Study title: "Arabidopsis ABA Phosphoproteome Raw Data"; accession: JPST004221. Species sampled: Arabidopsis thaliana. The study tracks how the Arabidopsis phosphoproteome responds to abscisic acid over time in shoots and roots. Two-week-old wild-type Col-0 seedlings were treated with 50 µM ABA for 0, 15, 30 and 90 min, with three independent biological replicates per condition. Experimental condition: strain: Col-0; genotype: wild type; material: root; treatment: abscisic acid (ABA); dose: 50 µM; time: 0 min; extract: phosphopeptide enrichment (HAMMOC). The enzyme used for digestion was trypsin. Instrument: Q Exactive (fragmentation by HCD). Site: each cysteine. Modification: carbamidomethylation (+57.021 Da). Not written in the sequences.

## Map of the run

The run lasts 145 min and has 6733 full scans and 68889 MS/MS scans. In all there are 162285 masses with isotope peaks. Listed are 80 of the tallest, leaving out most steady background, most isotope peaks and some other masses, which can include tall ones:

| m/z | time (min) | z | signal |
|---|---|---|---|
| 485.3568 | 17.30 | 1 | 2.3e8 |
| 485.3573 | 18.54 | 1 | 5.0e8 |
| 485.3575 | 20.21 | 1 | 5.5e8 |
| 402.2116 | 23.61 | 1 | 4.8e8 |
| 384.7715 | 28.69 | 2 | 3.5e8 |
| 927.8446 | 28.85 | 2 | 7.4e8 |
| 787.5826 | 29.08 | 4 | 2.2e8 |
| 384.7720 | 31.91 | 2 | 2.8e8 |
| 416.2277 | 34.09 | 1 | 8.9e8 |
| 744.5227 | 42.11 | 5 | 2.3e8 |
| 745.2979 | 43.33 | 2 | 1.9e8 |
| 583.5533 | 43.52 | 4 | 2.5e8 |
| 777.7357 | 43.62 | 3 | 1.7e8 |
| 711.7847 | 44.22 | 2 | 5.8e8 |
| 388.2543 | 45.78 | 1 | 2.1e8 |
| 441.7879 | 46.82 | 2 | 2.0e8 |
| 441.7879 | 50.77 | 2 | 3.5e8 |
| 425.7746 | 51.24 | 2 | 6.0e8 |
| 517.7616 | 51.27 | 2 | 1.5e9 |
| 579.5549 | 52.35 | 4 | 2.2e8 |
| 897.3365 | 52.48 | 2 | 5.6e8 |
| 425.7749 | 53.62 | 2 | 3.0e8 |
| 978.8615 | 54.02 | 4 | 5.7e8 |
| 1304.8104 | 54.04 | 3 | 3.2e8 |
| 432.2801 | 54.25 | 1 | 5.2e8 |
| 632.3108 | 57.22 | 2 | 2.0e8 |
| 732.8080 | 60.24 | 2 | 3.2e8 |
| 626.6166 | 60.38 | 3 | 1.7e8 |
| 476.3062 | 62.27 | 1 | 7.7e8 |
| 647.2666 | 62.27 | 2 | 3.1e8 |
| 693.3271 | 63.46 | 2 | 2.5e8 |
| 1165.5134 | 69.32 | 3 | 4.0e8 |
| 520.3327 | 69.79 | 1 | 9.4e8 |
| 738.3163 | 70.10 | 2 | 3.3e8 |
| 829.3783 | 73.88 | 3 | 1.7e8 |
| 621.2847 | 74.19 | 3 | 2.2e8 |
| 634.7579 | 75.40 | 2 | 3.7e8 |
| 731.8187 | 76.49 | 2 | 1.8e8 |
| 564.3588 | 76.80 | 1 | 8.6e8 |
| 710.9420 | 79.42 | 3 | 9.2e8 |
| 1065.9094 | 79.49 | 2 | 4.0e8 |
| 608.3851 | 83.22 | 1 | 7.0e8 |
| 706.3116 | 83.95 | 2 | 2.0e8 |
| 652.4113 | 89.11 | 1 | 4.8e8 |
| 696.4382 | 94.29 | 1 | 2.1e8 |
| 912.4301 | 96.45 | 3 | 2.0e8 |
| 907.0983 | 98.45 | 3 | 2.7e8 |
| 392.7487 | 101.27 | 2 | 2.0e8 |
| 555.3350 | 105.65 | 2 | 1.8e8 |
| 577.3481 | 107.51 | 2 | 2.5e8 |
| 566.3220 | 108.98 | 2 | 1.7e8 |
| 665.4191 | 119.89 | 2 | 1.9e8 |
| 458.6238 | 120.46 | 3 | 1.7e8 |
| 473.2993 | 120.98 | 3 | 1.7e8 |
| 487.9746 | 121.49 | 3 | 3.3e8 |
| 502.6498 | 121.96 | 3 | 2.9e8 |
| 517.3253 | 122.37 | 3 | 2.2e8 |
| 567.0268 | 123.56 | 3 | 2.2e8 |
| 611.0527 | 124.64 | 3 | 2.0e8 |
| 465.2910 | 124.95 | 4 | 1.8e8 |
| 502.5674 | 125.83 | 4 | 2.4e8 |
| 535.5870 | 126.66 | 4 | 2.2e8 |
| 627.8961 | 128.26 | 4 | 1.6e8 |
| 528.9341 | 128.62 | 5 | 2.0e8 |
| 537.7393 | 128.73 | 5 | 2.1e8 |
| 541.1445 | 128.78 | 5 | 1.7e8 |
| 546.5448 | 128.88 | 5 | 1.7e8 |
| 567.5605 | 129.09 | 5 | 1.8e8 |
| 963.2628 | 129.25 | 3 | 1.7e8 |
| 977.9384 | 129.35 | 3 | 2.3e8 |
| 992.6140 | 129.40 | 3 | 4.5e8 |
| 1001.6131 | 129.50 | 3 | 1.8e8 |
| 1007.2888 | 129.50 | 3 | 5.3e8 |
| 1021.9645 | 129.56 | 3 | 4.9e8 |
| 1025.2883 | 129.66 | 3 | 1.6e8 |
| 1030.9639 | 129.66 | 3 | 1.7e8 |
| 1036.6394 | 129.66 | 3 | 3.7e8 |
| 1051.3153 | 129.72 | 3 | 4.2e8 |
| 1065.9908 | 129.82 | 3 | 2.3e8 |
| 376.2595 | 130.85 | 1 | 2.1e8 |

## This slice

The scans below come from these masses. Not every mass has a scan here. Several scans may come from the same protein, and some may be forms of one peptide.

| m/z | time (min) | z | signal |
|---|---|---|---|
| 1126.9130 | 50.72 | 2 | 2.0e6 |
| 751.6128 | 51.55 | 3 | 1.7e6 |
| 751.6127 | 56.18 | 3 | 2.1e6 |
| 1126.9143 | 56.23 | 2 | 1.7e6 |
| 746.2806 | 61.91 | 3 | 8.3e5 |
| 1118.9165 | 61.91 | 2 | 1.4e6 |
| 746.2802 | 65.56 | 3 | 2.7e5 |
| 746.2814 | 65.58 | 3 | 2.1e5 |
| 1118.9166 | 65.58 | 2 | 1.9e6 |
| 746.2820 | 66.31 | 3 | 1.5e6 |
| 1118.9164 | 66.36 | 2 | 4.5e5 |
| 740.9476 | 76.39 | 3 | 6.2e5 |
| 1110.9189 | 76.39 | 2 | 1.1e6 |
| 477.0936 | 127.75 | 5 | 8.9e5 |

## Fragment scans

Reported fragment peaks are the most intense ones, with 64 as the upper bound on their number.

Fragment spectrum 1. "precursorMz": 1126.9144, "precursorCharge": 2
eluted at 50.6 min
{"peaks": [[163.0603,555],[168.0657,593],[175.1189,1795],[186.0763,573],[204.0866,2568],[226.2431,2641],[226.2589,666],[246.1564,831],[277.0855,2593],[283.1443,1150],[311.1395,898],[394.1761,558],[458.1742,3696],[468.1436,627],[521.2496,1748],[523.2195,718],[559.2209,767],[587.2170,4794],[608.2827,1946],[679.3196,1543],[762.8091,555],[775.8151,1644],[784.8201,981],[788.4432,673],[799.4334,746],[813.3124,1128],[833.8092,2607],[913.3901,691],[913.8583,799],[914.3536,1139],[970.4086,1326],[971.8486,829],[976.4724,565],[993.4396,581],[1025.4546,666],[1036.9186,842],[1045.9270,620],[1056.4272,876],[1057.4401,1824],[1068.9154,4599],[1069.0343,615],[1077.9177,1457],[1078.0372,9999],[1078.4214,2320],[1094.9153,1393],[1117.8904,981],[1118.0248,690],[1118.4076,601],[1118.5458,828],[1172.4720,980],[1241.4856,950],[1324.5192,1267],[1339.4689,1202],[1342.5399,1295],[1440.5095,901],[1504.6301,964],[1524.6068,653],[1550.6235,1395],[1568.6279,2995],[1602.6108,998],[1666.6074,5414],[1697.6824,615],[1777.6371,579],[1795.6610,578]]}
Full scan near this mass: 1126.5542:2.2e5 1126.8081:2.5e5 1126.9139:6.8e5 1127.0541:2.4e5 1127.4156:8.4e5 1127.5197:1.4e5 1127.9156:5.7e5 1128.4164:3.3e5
Explained peaks:
1666.6074: y16
587.2170: b4
458.1742: b3
1568.6279: y16-98
833.8092: y16(2+)
277.0855: internal-M(ox)E
1078.4214: precursor-98(2+) isotope
608.2827: y6
1057.4401: y11
175.1189: y1
521.2496: y5
679.3196: y7
1077.9177: precursor-98(2+)
1094.9153: precursor-64(2+)
970.4086: y10
1342.5399: y14-98
1339.4689: y13
283.1443: a2
914.3536: b7
813.3124: b6
1602.6108: y16-64
784.8201: y16-98(2+)
1172.4720: y12
1241.4856: y13-98
1440.5095: y14
311.1395: b2
246.1564: y2
971.8486: y18(2+)
559.2209: a4
523.2195: b4-64
913.3901: y9
1697.6824: y17-98
1118.4076: precursor-17(2+)
993.4396: y11-64
1777.6371: y17-18
1795.6610: y17
394.1761: b3-64
Match: FYM(ox)EPETS(ph)DSGSM(ox)ASGSMAR
ID confidence: 99%
Source protein: Protein argonaute 1 (AGO1, O04379)

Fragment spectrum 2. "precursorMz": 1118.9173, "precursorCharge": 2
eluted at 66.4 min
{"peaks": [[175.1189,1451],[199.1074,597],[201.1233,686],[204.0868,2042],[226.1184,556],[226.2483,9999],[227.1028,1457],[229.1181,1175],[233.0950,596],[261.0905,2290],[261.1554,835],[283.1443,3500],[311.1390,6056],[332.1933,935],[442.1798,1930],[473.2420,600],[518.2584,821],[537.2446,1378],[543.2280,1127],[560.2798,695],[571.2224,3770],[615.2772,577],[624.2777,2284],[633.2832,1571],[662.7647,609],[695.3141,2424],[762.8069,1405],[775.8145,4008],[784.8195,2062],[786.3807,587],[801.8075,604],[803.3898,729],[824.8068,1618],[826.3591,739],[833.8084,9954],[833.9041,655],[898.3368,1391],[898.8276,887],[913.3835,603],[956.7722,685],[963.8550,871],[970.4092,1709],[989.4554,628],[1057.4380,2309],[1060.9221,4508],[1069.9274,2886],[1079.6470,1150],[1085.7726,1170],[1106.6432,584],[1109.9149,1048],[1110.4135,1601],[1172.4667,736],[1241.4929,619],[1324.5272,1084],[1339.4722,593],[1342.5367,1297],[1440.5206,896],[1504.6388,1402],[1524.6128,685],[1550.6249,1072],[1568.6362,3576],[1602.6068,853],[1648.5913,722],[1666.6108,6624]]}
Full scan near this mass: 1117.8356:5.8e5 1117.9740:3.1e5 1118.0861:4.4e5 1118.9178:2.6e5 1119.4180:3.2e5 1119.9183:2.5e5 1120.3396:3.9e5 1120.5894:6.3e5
Against scan 1, the neutral mass is about 15.99 Da lighter. Shared peaks include scan 1's y9, y10, y11, y12, y13, y14, y16 and y16(2+). Shifted by that mass, divided by the ion's charge: that scan's b3 to 442.1798, b4 to 571.2224, y18(2+) to 963.8550.
Explained peaks:
833.8084: y16(2+)
1666.6108: y16
311.1390: b2
571.2224: b4
1568.6362: y16-98
283.1443: a2
1069.9274: precursor-98(2+)
695.3141: y7
1057.4380: y11
261.0905: internal-ME
624.2777: y6
784.8195: y16-98(2+)
442.1798: b3
970.4092: y10
824.8068: y16-18(2+)
1110.4135: precursor-18(2+) isotope
227.1028: internal-EP
175.1189: y1
898.3368: y17(2+)
537.2446: y5
1342.5367: y14-98
543.2280: a4
1109.9149: precursor-18(2+)
1440.5206: y14
963.8550: y18(2+)
1602.6068: b15-98
826.3591: y8
1172.4667: y12
1648.5913: y16-18
560.2798: y6-64
1241.4929: y13-98
801.8075: y16-64(2+)
913.3835: y9
199.1074: internal-EP-28
233.0950: internal-ME-28
1339.4722: y13
Match: FYMEPETS(ph)DSGSMASGSM(ox)AR
ID confidence: 98%
Source protein: Protein argonaute 1 (AGO1, O04379)

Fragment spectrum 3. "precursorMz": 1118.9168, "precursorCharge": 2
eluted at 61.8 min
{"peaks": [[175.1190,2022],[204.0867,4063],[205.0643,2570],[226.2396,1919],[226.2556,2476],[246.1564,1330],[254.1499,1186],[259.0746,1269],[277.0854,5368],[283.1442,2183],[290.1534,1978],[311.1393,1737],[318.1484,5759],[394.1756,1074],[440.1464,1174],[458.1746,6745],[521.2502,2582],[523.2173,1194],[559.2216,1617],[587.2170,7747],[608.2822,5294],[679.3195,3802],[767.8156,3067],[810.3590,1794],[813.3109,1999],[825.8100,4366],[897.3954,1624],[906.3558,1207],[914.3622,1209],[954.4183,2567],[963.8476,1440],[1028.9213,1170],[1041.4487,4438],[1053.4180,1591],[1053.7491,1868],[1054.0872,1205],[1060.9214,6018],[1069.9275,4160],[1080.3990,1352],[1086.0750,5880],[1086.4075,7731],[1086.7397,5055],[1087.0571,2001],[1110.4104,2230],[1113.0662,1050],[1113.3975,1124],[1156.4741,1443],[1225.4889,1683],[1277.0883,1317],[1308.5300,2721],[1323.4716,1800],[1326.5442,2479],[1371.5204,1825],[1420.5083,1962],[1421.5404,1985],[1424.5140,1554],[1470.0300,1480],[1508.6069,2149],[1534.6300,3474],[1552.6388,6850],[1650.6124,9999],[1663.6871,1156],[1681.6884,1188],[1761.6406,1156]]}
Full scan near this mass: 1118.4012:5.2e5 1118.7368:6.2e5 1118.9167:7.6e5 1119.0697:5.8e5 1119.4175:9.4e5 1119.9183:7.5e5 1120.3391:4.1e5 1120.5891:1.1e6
Same precursor as scan 2, but 5 min earlier. A modification may sit on another residue here, which would move the fragments between the two sites. The peaks in common include that scan's b2, y1 and y18(2+).
Explained peaks:
1650.6124: y16
587.2170: b4
1552.6388: y16-98
458.1746: b3
277.0854: internal-M(ox)E
608.2822: y6
1041.4487: y11
825.8100: y16(2+)
1069.9275: precursor-98(2+)
679.3195: y7
521.2502: y5
954.4183: y10
1326.5442: y14-98
1110.4104: precursor-17(2+)
283.1442: a2
175.1190: y1
813.3109: b6
1323.4716: y13
810.3590: y8
311.1393: b2
1225.4889: y13-98
897.3954: y9
559.2216: a4
1424.5140: y14
1156.4741: y12
963.8476: y18(2+)
246.1564: y2
259.0746: internal-M(ox)E-18
914.3622: b7
523.2173: b4-64
1681.6884: y17-98
440.1464: internal-YM(ox)E
1761.6406: y17-18
394.1756: b3-64
Match: FYM(ox)EPETS(ph)DSGSMASGSMAR
ID confidence: 98%
Source protein: Protein argonaute 1 (AGO1, O04379)

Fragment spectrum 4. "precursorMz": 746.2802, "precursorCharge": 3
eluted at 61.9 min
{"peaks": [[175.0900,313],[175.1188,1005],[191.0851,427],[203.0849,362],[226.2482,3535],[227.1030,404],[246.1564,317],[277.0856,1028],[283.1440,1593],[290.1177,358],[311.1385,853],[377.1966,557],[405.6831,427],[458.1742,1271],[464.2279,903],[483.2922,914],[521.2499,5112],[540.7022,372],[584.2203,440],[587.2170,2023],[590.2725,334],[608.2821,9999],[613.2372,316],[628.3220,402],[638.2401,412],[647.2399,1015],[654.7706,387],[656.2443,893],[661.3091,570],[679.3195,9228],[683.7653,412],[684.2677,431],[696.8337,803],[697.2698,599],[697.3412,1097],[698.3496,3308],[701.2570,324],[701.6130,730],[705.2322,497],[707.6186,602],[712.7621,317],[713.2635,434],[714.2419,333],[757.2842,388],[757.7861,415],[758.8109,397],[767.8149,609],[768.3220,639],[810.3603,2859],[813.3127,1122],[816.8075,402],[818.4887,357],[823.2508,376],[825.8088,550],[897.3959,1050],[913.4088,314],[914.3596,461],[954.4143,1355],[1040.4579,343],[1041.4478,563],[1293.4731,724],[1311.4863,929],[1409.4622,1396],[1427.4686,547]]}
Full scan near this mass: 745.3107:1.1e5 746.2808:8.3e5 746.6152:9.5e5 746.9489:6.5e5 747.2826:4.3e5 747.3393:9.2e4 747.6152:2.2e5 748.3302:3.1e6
Same neutral mass as scan 3, in a different charge state and at about the same time. Shared peaks include that scan's y5, y6, y7, y8, y9, y10, y11 and y16(2+).
Explained peaks:
608.2821: y6
679.3195: y7
521.2499: y5
810.3603: y8
587.2170: b4
283.1440: a2
1409.4622: b12-18
954.4143: y10
458.1742: b3
813.3127: b6
897.3959: y9
277.0856: internal-M(ox)E
175.1188: y1
464.2279: y4
311.1385: b2
661.3091: y7-18
1041.4478: y11
377.1966: y3
825.8088: y16(2+)
1427.4686: b12
914.3596: b7
713.2635: y14(2+) isotope
684.2677: b5
405.6831: y8(2+)
227.1030: internal-EP
816.8075: y16-18(2+)
203.0849: internal-MA
290.1177: internal-SMA
590.2725: y6-18
246.1564: y2
712.7621: y14(2+)
175.0900: internal-MA-28
Match: FYM(ox)EPETS(ph)DSGSMASGSMAR
ID confidence: 90%
Source protein: Protein argonaute 1 (AGO1, O04379)

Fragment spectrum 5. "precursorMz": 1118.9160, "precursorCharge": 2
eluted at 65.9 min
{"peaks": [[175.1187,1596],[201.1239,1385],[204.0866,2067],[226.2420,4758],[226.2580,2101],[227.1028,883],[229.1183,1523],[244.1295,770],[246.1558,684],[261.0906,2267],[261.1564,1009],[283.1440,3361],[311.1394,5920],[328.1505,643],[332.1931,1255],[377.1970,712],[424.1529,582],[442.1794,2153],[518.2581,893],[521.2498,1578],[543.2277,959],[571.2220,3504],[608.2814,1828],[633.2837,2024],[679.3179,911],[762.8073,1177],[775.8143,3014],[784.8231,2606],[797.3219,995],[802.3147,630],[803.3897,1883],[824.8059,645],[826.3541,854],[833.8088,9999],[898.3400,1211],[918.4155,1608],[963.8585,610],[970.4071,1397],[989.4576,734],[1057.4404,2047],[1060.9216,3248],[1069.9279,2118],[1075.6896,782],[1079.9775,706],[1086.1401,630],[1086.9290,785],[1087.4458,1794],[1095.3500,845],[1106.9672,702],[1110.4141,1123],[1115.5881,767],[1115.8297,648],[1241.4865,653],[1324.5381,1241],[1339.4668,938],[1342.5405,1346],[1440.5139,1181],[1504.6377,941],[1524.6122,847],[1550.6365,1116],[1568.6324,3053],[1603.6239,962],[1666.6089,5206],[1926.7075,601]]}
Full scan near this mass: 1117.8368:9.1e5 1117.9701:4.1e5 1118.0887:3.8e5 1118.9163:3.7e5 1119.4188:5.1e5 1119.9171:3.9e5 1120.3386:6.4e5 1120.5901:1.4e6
Same neutral mass as scan 4, in a different charge state, but 4 min later. A modification may sit on another residue here, which would move the fragments between the two sites. Shared peaks include scan 4's b2, y1, y2, y3, y5, y6 and y7.
Explained peaks:
833.8088: y16(2+)
311.1394: b2
1666.6089: y16
571.2220: b4
283.1440: a2
1568.6324: y16-98
784.8231: y16-98(2+)
261.0906: internal-ME
442.1794: b3
1069.9279: precursor-98(2+)
1057.4404: y11
608.2814: y6
175.1187: y1
521.2498: y5
970.4071: y10
1342.5405: y14-98
1440.5139: y14
797.3219: b6
543.2277: a4
1339.4668: y13
679.3179: y7
227.1028: internal-EP
826.3541: y8
377.1970: y3
246.1558: y2
1241.4865: y13-98
824.8059: y16-18(2+)
328.1505: internal-PET
963.8585: y18(2+)
1926.7075: y18
424.1529: internal-YME
Match: FYMEPETS(ph)DSGSM(ox)ASGSMAR
ID confidence: 95%
Source protein: Protein argonaute 1 (AGO1, O04379)

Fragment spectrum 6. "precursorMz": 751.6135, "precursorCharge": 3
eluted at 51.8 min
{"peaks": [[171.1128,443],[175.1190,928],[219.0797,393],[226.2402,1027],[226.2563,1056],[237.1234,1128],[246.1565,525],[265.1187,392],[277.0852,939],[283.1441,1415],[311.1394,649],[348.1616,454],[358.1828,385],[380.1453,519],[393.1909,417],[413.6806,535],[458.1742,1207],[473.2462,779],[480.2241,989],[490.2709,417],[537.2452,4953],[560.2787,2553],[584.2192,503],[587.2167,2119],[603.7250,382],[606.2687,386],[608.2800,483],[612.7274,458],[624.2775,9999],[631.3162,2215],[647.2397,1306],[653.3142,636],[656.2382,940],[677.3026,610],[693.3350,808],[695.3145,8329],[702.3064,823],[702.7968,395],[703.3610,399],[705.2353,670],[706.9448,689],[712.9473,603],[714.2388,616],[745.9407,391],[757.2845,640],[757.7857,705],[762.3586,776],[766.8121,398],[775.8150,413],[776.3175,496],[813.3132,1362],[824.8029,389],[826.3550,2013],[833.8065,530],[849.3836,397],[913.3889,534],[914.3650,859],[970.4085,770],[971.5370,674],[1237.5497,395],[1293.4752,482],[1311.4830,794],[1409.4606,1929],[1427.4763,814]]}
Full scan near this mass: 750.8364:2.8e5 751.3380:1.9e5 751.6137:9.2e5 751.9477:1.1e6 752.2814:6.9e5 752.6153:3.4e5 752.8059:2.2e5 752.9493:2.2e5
Explained peaks:
624.2775: y6
695.3145: y7
537.2452: y5
560.2787: y6-64
631.3162: y7-64
587.2167: b4
826.3550: y8
1409.4606: b12-18
283.1441: a2
813.3132: b6
458.1742: b3
480.2241: y4
277.0852: internal-M(ox)E
175.1190: y1
914.3650: b7
1427.4763: b12
473.2462: y5-64
762.3586: y8-64
970.4085: y10
311.1394: b2
677.3026: y7-18
413.6806: y8(2+)
913.3889: y9
833.8065: y16(2+)
246.1565: y2
348.1616: y7(2+)
393.1909: y3
849.3836: y9-64
219.0797: internal-SM
745.9407: precursor-17(3+)
824.8029: y16-18(2+)
606.2687: y6-18
Match: FYM(ox)EPETS(ph)DSGSMASGSM(ox)AR
ID confidence: 45%
Other candidates: FYM(ox)EPETSDS(ph)GSMASGSM(ox)AR, probability 45%
Localization is not certain.
Source protein: Protein argonaute 1 (AGO1, O04379)

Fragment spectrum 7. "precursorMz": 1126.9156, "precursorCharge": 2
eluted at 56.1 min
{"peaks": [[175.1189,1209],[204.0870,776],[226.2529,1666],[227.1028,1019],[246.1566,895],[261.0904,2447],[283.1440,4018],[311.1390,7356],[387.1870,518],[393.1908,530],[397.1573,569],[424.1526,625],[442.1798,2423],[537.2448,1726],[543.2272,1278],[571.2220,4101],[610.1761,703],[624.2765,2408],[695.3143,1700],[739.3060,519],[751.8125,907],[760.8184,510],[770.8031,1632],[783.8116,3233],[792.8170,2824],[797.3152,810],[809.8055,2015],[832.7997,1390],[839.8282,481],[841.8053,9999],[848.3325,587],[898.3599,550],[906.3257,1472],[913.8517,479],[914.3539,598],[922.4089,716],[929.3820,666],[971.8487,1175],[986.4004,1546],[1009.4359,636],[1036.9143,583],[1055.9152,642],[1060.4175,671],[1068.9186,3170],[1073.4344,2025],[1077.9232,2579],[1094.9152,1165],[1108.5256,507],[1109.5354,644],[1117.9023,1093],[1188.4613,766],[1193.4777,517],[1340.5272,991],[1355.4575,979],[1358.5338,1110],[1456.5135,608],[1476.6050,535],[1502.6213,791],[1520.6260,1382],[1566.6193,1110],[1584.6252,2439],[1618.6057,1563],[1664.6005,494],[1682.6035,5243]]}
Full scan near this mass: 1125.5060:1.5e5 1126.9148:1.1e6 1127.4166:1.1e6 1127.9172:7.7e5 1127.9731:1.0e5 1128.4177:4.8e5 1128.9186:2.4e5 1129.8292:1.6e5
Same precursor as scan 1, but 6 min later. A modification may sit on another residue here, which would move the fragments between the two sites. Shared peaks include that scan's b2, y1, y2 and y18(2+).
Explained peaks:
841.8053: y16(2+)
311.1390: b2
1682.6035: y16
571.2220: b4
283.1440: a2
792.8170: y16-98(2+)
1077.9232: precursor-98(2+)
261.0904: internal-ME
1584.6252: y16-98
442.1798: b3
624.2765: y6
1073.4344: y11
809.8055: y16-64(2+)
537.2448: y5
695.3143: y7
1618.6057: b15-98
986.4004: y10
906.3257: y17(2+)
832.7997: y16-18(2+)
543.2272: a4
175.1189: y1
971.8487: y18(2+)
1094.9152: precursor-64(2+)
1358.5338: y14-98
1117.9023: precursor-18(2+)
227.1028: internal-EP
1355.4575: y13
246.1566: y2
797.3152: b6
1188.4613: y12
922.4089: y10-64
610.1761: internal-PETS(ph)D
929.3820: y9
1009.4359: y11-64
424.1526: internal-YME
1456.5135: y14
898.3599: b7
393.1908: y3
1664.6005: y16-18
Match: FYMEPETS(ph)DSGSM(ox)ASGSM(ox)AR
ID confidence: 98%
Source protein: Protein argonaute 1 (AGO1, O04379)

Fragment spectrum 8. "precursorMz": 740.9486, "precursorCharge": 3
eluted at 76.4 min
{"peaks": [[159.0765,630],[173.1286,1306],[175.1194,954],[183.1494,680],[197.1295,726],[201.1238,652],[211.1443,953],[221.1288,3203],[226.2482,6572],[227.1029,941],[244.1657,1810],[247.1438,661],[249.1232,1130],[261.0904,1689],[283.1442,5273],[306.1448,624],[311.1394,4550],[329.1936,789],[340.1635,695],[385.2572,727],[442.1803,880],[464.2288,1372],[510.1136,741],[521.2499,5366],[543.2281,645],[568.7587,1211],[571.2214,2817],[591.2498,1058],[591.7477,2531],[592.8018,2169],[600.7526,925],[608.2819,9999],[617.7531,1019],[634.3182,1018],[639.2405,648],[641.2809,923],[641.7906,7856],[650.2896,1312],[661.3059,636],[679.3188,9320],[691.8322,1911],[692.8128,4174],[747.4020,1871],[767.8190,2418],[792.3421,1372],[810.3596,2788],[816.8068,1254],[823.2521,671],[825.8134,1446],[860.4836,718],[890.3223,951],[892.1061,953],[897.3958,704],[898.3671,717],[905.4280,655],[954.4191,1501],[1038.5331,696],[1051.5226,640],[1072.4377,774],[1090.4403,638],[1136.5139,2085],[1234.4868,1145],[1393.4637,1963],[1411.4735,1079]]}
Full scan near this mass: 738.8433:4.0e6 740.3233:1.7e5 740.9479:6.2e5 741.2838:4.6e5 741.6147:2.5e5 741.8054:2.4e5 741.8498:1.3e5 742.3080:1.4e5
Relative to scan 5, this peptide measures about 15.99 Da lighter. Recurring here: scan 5's b2, b3, b4, y1, y5, y6 and y7. Shifted by that mass, divided by the ion's charge: that scan's y8 to 810.3596, y10 to 954.4191, y16(2+) to 825.8134.
Explained peaks:
608.2819: y6
679.3188: y7
521.2499: y5
283.1442: a2
311.1394: b2
571.2214: b4
810.3596: y8
1393.4637: b12-18
261.0904: internal-ME
954.4191: y10
825.8134: y16(2+)
464.2288: y4
792.3421: y8-18
816.8068: y16-18(2+)
1411.4735: b12
591.2498: y6-17
175.1194: y1
227.1029: internal-EP
442.1803: b3
898.3671: b7
897.3958: y9
340.1635: y7(2+)
543.2281: a4
661.3059: y7-18
159.0765: internal-AS
Match: FYMEPETSDS(ph)GSMASGSMAR
ID confidence: 55%
Other candidates: FYMEPETS(ph)DSGSMASGSMAR, probability 40%
Localization is not certain.
Source protein: Protein argonaute 1 (AGO1, O04379)

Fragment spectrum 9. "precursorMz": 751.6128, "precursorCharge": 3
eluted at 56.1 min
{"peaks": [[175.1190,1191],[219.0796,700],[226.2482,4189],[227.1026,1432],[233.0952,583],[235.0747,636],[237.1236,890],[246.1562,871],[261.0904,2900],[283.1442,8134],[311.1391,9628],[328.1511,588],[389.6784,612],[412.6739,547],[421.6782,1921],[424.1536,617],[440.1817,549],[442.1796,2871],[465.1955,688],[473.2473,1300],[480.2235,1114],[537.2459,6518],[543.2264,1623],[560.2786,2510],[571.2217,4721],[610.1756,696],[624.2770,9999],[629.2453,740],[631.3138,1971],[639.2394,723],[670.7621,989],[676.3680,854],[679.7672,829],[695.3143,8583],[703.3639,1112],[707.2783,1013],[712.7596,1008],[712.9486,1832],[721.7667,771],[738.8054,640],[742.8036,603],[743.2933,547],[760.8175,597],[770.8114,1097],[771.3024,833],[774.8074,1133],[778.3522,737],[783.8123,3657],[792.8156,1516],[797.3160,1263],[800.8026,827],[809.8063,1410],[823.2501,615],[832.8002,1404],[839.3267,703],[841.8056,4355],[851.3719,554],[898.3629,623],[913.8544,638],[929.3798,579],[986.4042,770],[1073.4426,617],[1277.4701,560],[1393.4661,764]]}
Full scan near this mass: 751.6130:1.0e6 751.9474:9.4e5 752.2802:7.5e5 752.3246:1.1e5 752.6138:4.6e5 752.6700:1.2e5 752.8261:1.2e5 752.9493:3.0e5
The same neutral mass as scan 7, at another charge and at about the same time. The peaks in common include that scan's y2, y5, y6, y7, y9, y10, y11 and y16(2+).
Explained peaks:
624.2770: y6
311.1391: b2
695.3143: y7
283.1442: a2
537.2459: y5
571.2217: b4
841.8056: y16(2+)
261.0904: internal-ME
442.1796: b3
560.2786: y6-64
631.3138: y7-64
421.6782: y8(2+)
543.2264: a4
792.8156: y16-98(2+)
227.1026: internal-EP
809.8063: y16-64(2+)
832.8002: y16-18(2+)
473.2473: y5-64
797.3160: b6
175.1190: y1
480.2235: y4
246.1562: y2
679.7672: y14-98(2+)
986.4042: y10
1393.4661: b12-18
629.2453: y13-98(2+)
778.3522: y8-64
219.0796: internal-M(ox)A
610.1756: internal-PETS(ph)D
465.1955: y9(2+)
235.0747: internal-SM(ox)
898.3629: b7
424.1536: internal-YME
1073.4426: y11
389.6784: y8-64(2+)
328.1511: internal-PET
233.0952: internal-ME-28
929.3798: y9
412.6739: y8-18(2+)
Match: FYMEPETS(ph)DSGSM(ox)ASGSM(ox)AR
ID confidence: 85%
Other candidates: FYMEPETSDS(ph)GSM(ox)ASGSM(ox)AR, probability 10%
Localization is not certain.
Source protein: Protein argonaute 1 (AGO1, O04379)

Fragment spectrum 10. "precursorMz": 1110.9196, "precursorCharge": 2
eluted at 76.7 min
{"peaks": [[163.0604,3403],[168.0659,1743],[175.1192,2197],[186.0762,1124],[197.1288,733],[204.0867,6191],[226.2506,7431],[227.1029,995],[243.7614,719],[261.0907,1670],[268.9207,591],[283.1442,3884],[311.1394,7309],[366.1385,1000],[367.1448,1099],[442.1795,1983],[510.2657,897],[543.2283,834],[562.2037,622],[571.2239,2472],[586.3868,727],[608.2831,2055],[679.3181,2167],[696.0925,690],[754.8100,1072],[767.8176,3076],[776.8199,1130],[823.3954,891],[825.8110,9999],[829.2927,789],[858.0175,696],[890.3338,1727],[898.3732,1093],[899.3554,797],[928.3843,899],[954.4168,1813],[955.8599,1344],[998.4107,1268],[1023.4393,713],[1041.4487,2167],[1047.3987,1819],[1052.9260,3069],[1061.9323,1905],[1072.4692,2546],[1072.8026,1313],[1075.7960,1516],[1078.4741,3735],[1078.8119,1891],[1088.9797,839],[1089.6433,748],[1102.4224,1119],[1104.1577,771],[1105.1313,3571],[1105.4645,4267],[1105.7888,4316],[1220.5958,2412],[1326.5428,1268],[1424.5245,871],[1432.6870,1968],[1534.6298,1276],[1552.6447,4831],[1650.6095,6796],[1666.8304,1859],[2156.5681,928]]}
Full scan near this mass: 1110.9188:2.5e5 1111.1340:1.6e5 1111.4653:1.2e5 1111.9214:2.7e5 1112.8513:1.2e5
Compared with scan 5, this peptide measures about 15.99 Da lighter. Shared peaks include that scan's b2, b3, b4, y1, y6 and y7. Moved by the same mass, divided by the ion's charge: scan 5's y10 to 954.4168, y11 to 1041.4487, y14 to 1424.5245, y16 to 1650.6095, y16(2+) to 825.8110.
Explained peaks:
825.8110: y16(2+)
311.1394: b2
1650.6095: y16
1552.6447: y16-98
283.1442: a2
571.2239: b4
175.1192: y1
679.3181: y7
1041.4487: y11
608.2831: y6
442.1795: b3
1061.9323: precursor-98(2+)
954.4168: y10
890.3338: y17(2+)
261.0907: internal-ME
955.8599: y18(2+)
1326.5428: y14-98
776.8199: y16-98(2+)
898.3732: b7
227.1029: internal-EP
1424.5245: y14
543.2283: a4
1023.4393: y11-18
Match: FYMEPETS(ph)DSGSMASGSMAR
ID confidence: 80%
Other candidates: FYMEPETSDS(ph)GSMASGSMAR, probability 10%; FYMEPET(ph)SDSGSMASGSMAR, probability 10%
Localization is not certain.
Source protein: Protein argonaute 1 (AGO1, O04379)

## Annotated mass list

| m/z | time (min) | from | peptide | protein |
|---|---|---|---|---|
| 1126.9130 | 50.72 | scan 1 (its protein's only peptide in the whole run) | FYM(ox)EPETS(ph)DSGSM(ox)ASGSMAR | AGO1 (rests on one peptide) |
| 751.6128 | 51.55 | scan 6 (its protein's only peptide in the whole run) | FYM(ox)EPETS(ph)DSGSMASGSM(ox)AR (site uncertain) | AGO1 (rests on one peptide) |
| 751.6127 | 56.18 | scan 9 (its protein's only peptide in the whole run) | FYMEPETS(ph)DSGSM(ox)ASGSM(ox)AR (site uncertain) | AGO1 (rests on one peptide) |
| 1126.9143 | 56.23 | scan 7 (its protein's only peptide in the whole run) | FYMEPETS(ph)DSGSM(ox)ASGSM(ox)AR | AGO1 (rests on one peptide) |
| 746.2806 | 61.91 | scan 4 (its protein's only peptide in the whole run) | FYM(ox)EPETS(ph)DSGSMASGSMAR | AGO1 (rests on one peptide) |
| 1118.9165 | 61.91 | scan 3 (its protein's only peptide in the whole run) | FYM(ox)EPETS(ph)DSGSMASGSMAR | AGO1 (rests on one peptide) |
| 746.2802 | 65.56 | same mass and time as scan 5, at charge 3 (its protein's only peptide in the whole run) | FYMEPETS(ph)DSGSM(ox)ASGSMAR | AGO1 (rests on one peptide) |
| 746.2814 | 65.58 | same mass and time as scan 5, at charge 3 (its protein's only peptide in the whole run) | FYMEPETS(ph)DSGSM(ox)ASGSMAR | AGO1 (rests on one peptide) |
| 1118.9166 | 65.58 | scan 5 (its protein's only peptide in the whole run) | FYMEPETS(ph)DSGSM(ox)ASGSMAR | AGO1 (rests on one peptide) |
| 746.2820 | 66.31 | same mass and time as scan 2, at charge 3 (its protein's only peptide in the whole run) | FYMEPETS(ph)DSGSMASGSM(ox)AR | AGO1 (rests on one peptide) |
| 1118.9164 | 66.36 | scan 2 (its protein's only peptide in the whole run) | FYMEPETS(ph)DSGSMASGSM(ox)AR | AGO1 (rests on one peptide) |
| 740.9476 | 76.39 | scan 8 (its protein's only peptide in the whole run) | FYMEPETSDS(ph)GSMASGSMAR (site uncertain) | AGO1 (rests on one peptide) |
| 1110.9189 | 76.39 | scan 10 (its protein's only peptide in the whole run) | FYMEPETS(ph)DSGSMASGSMAR (site uncertain) | AGO1 (rests on one peptide) |
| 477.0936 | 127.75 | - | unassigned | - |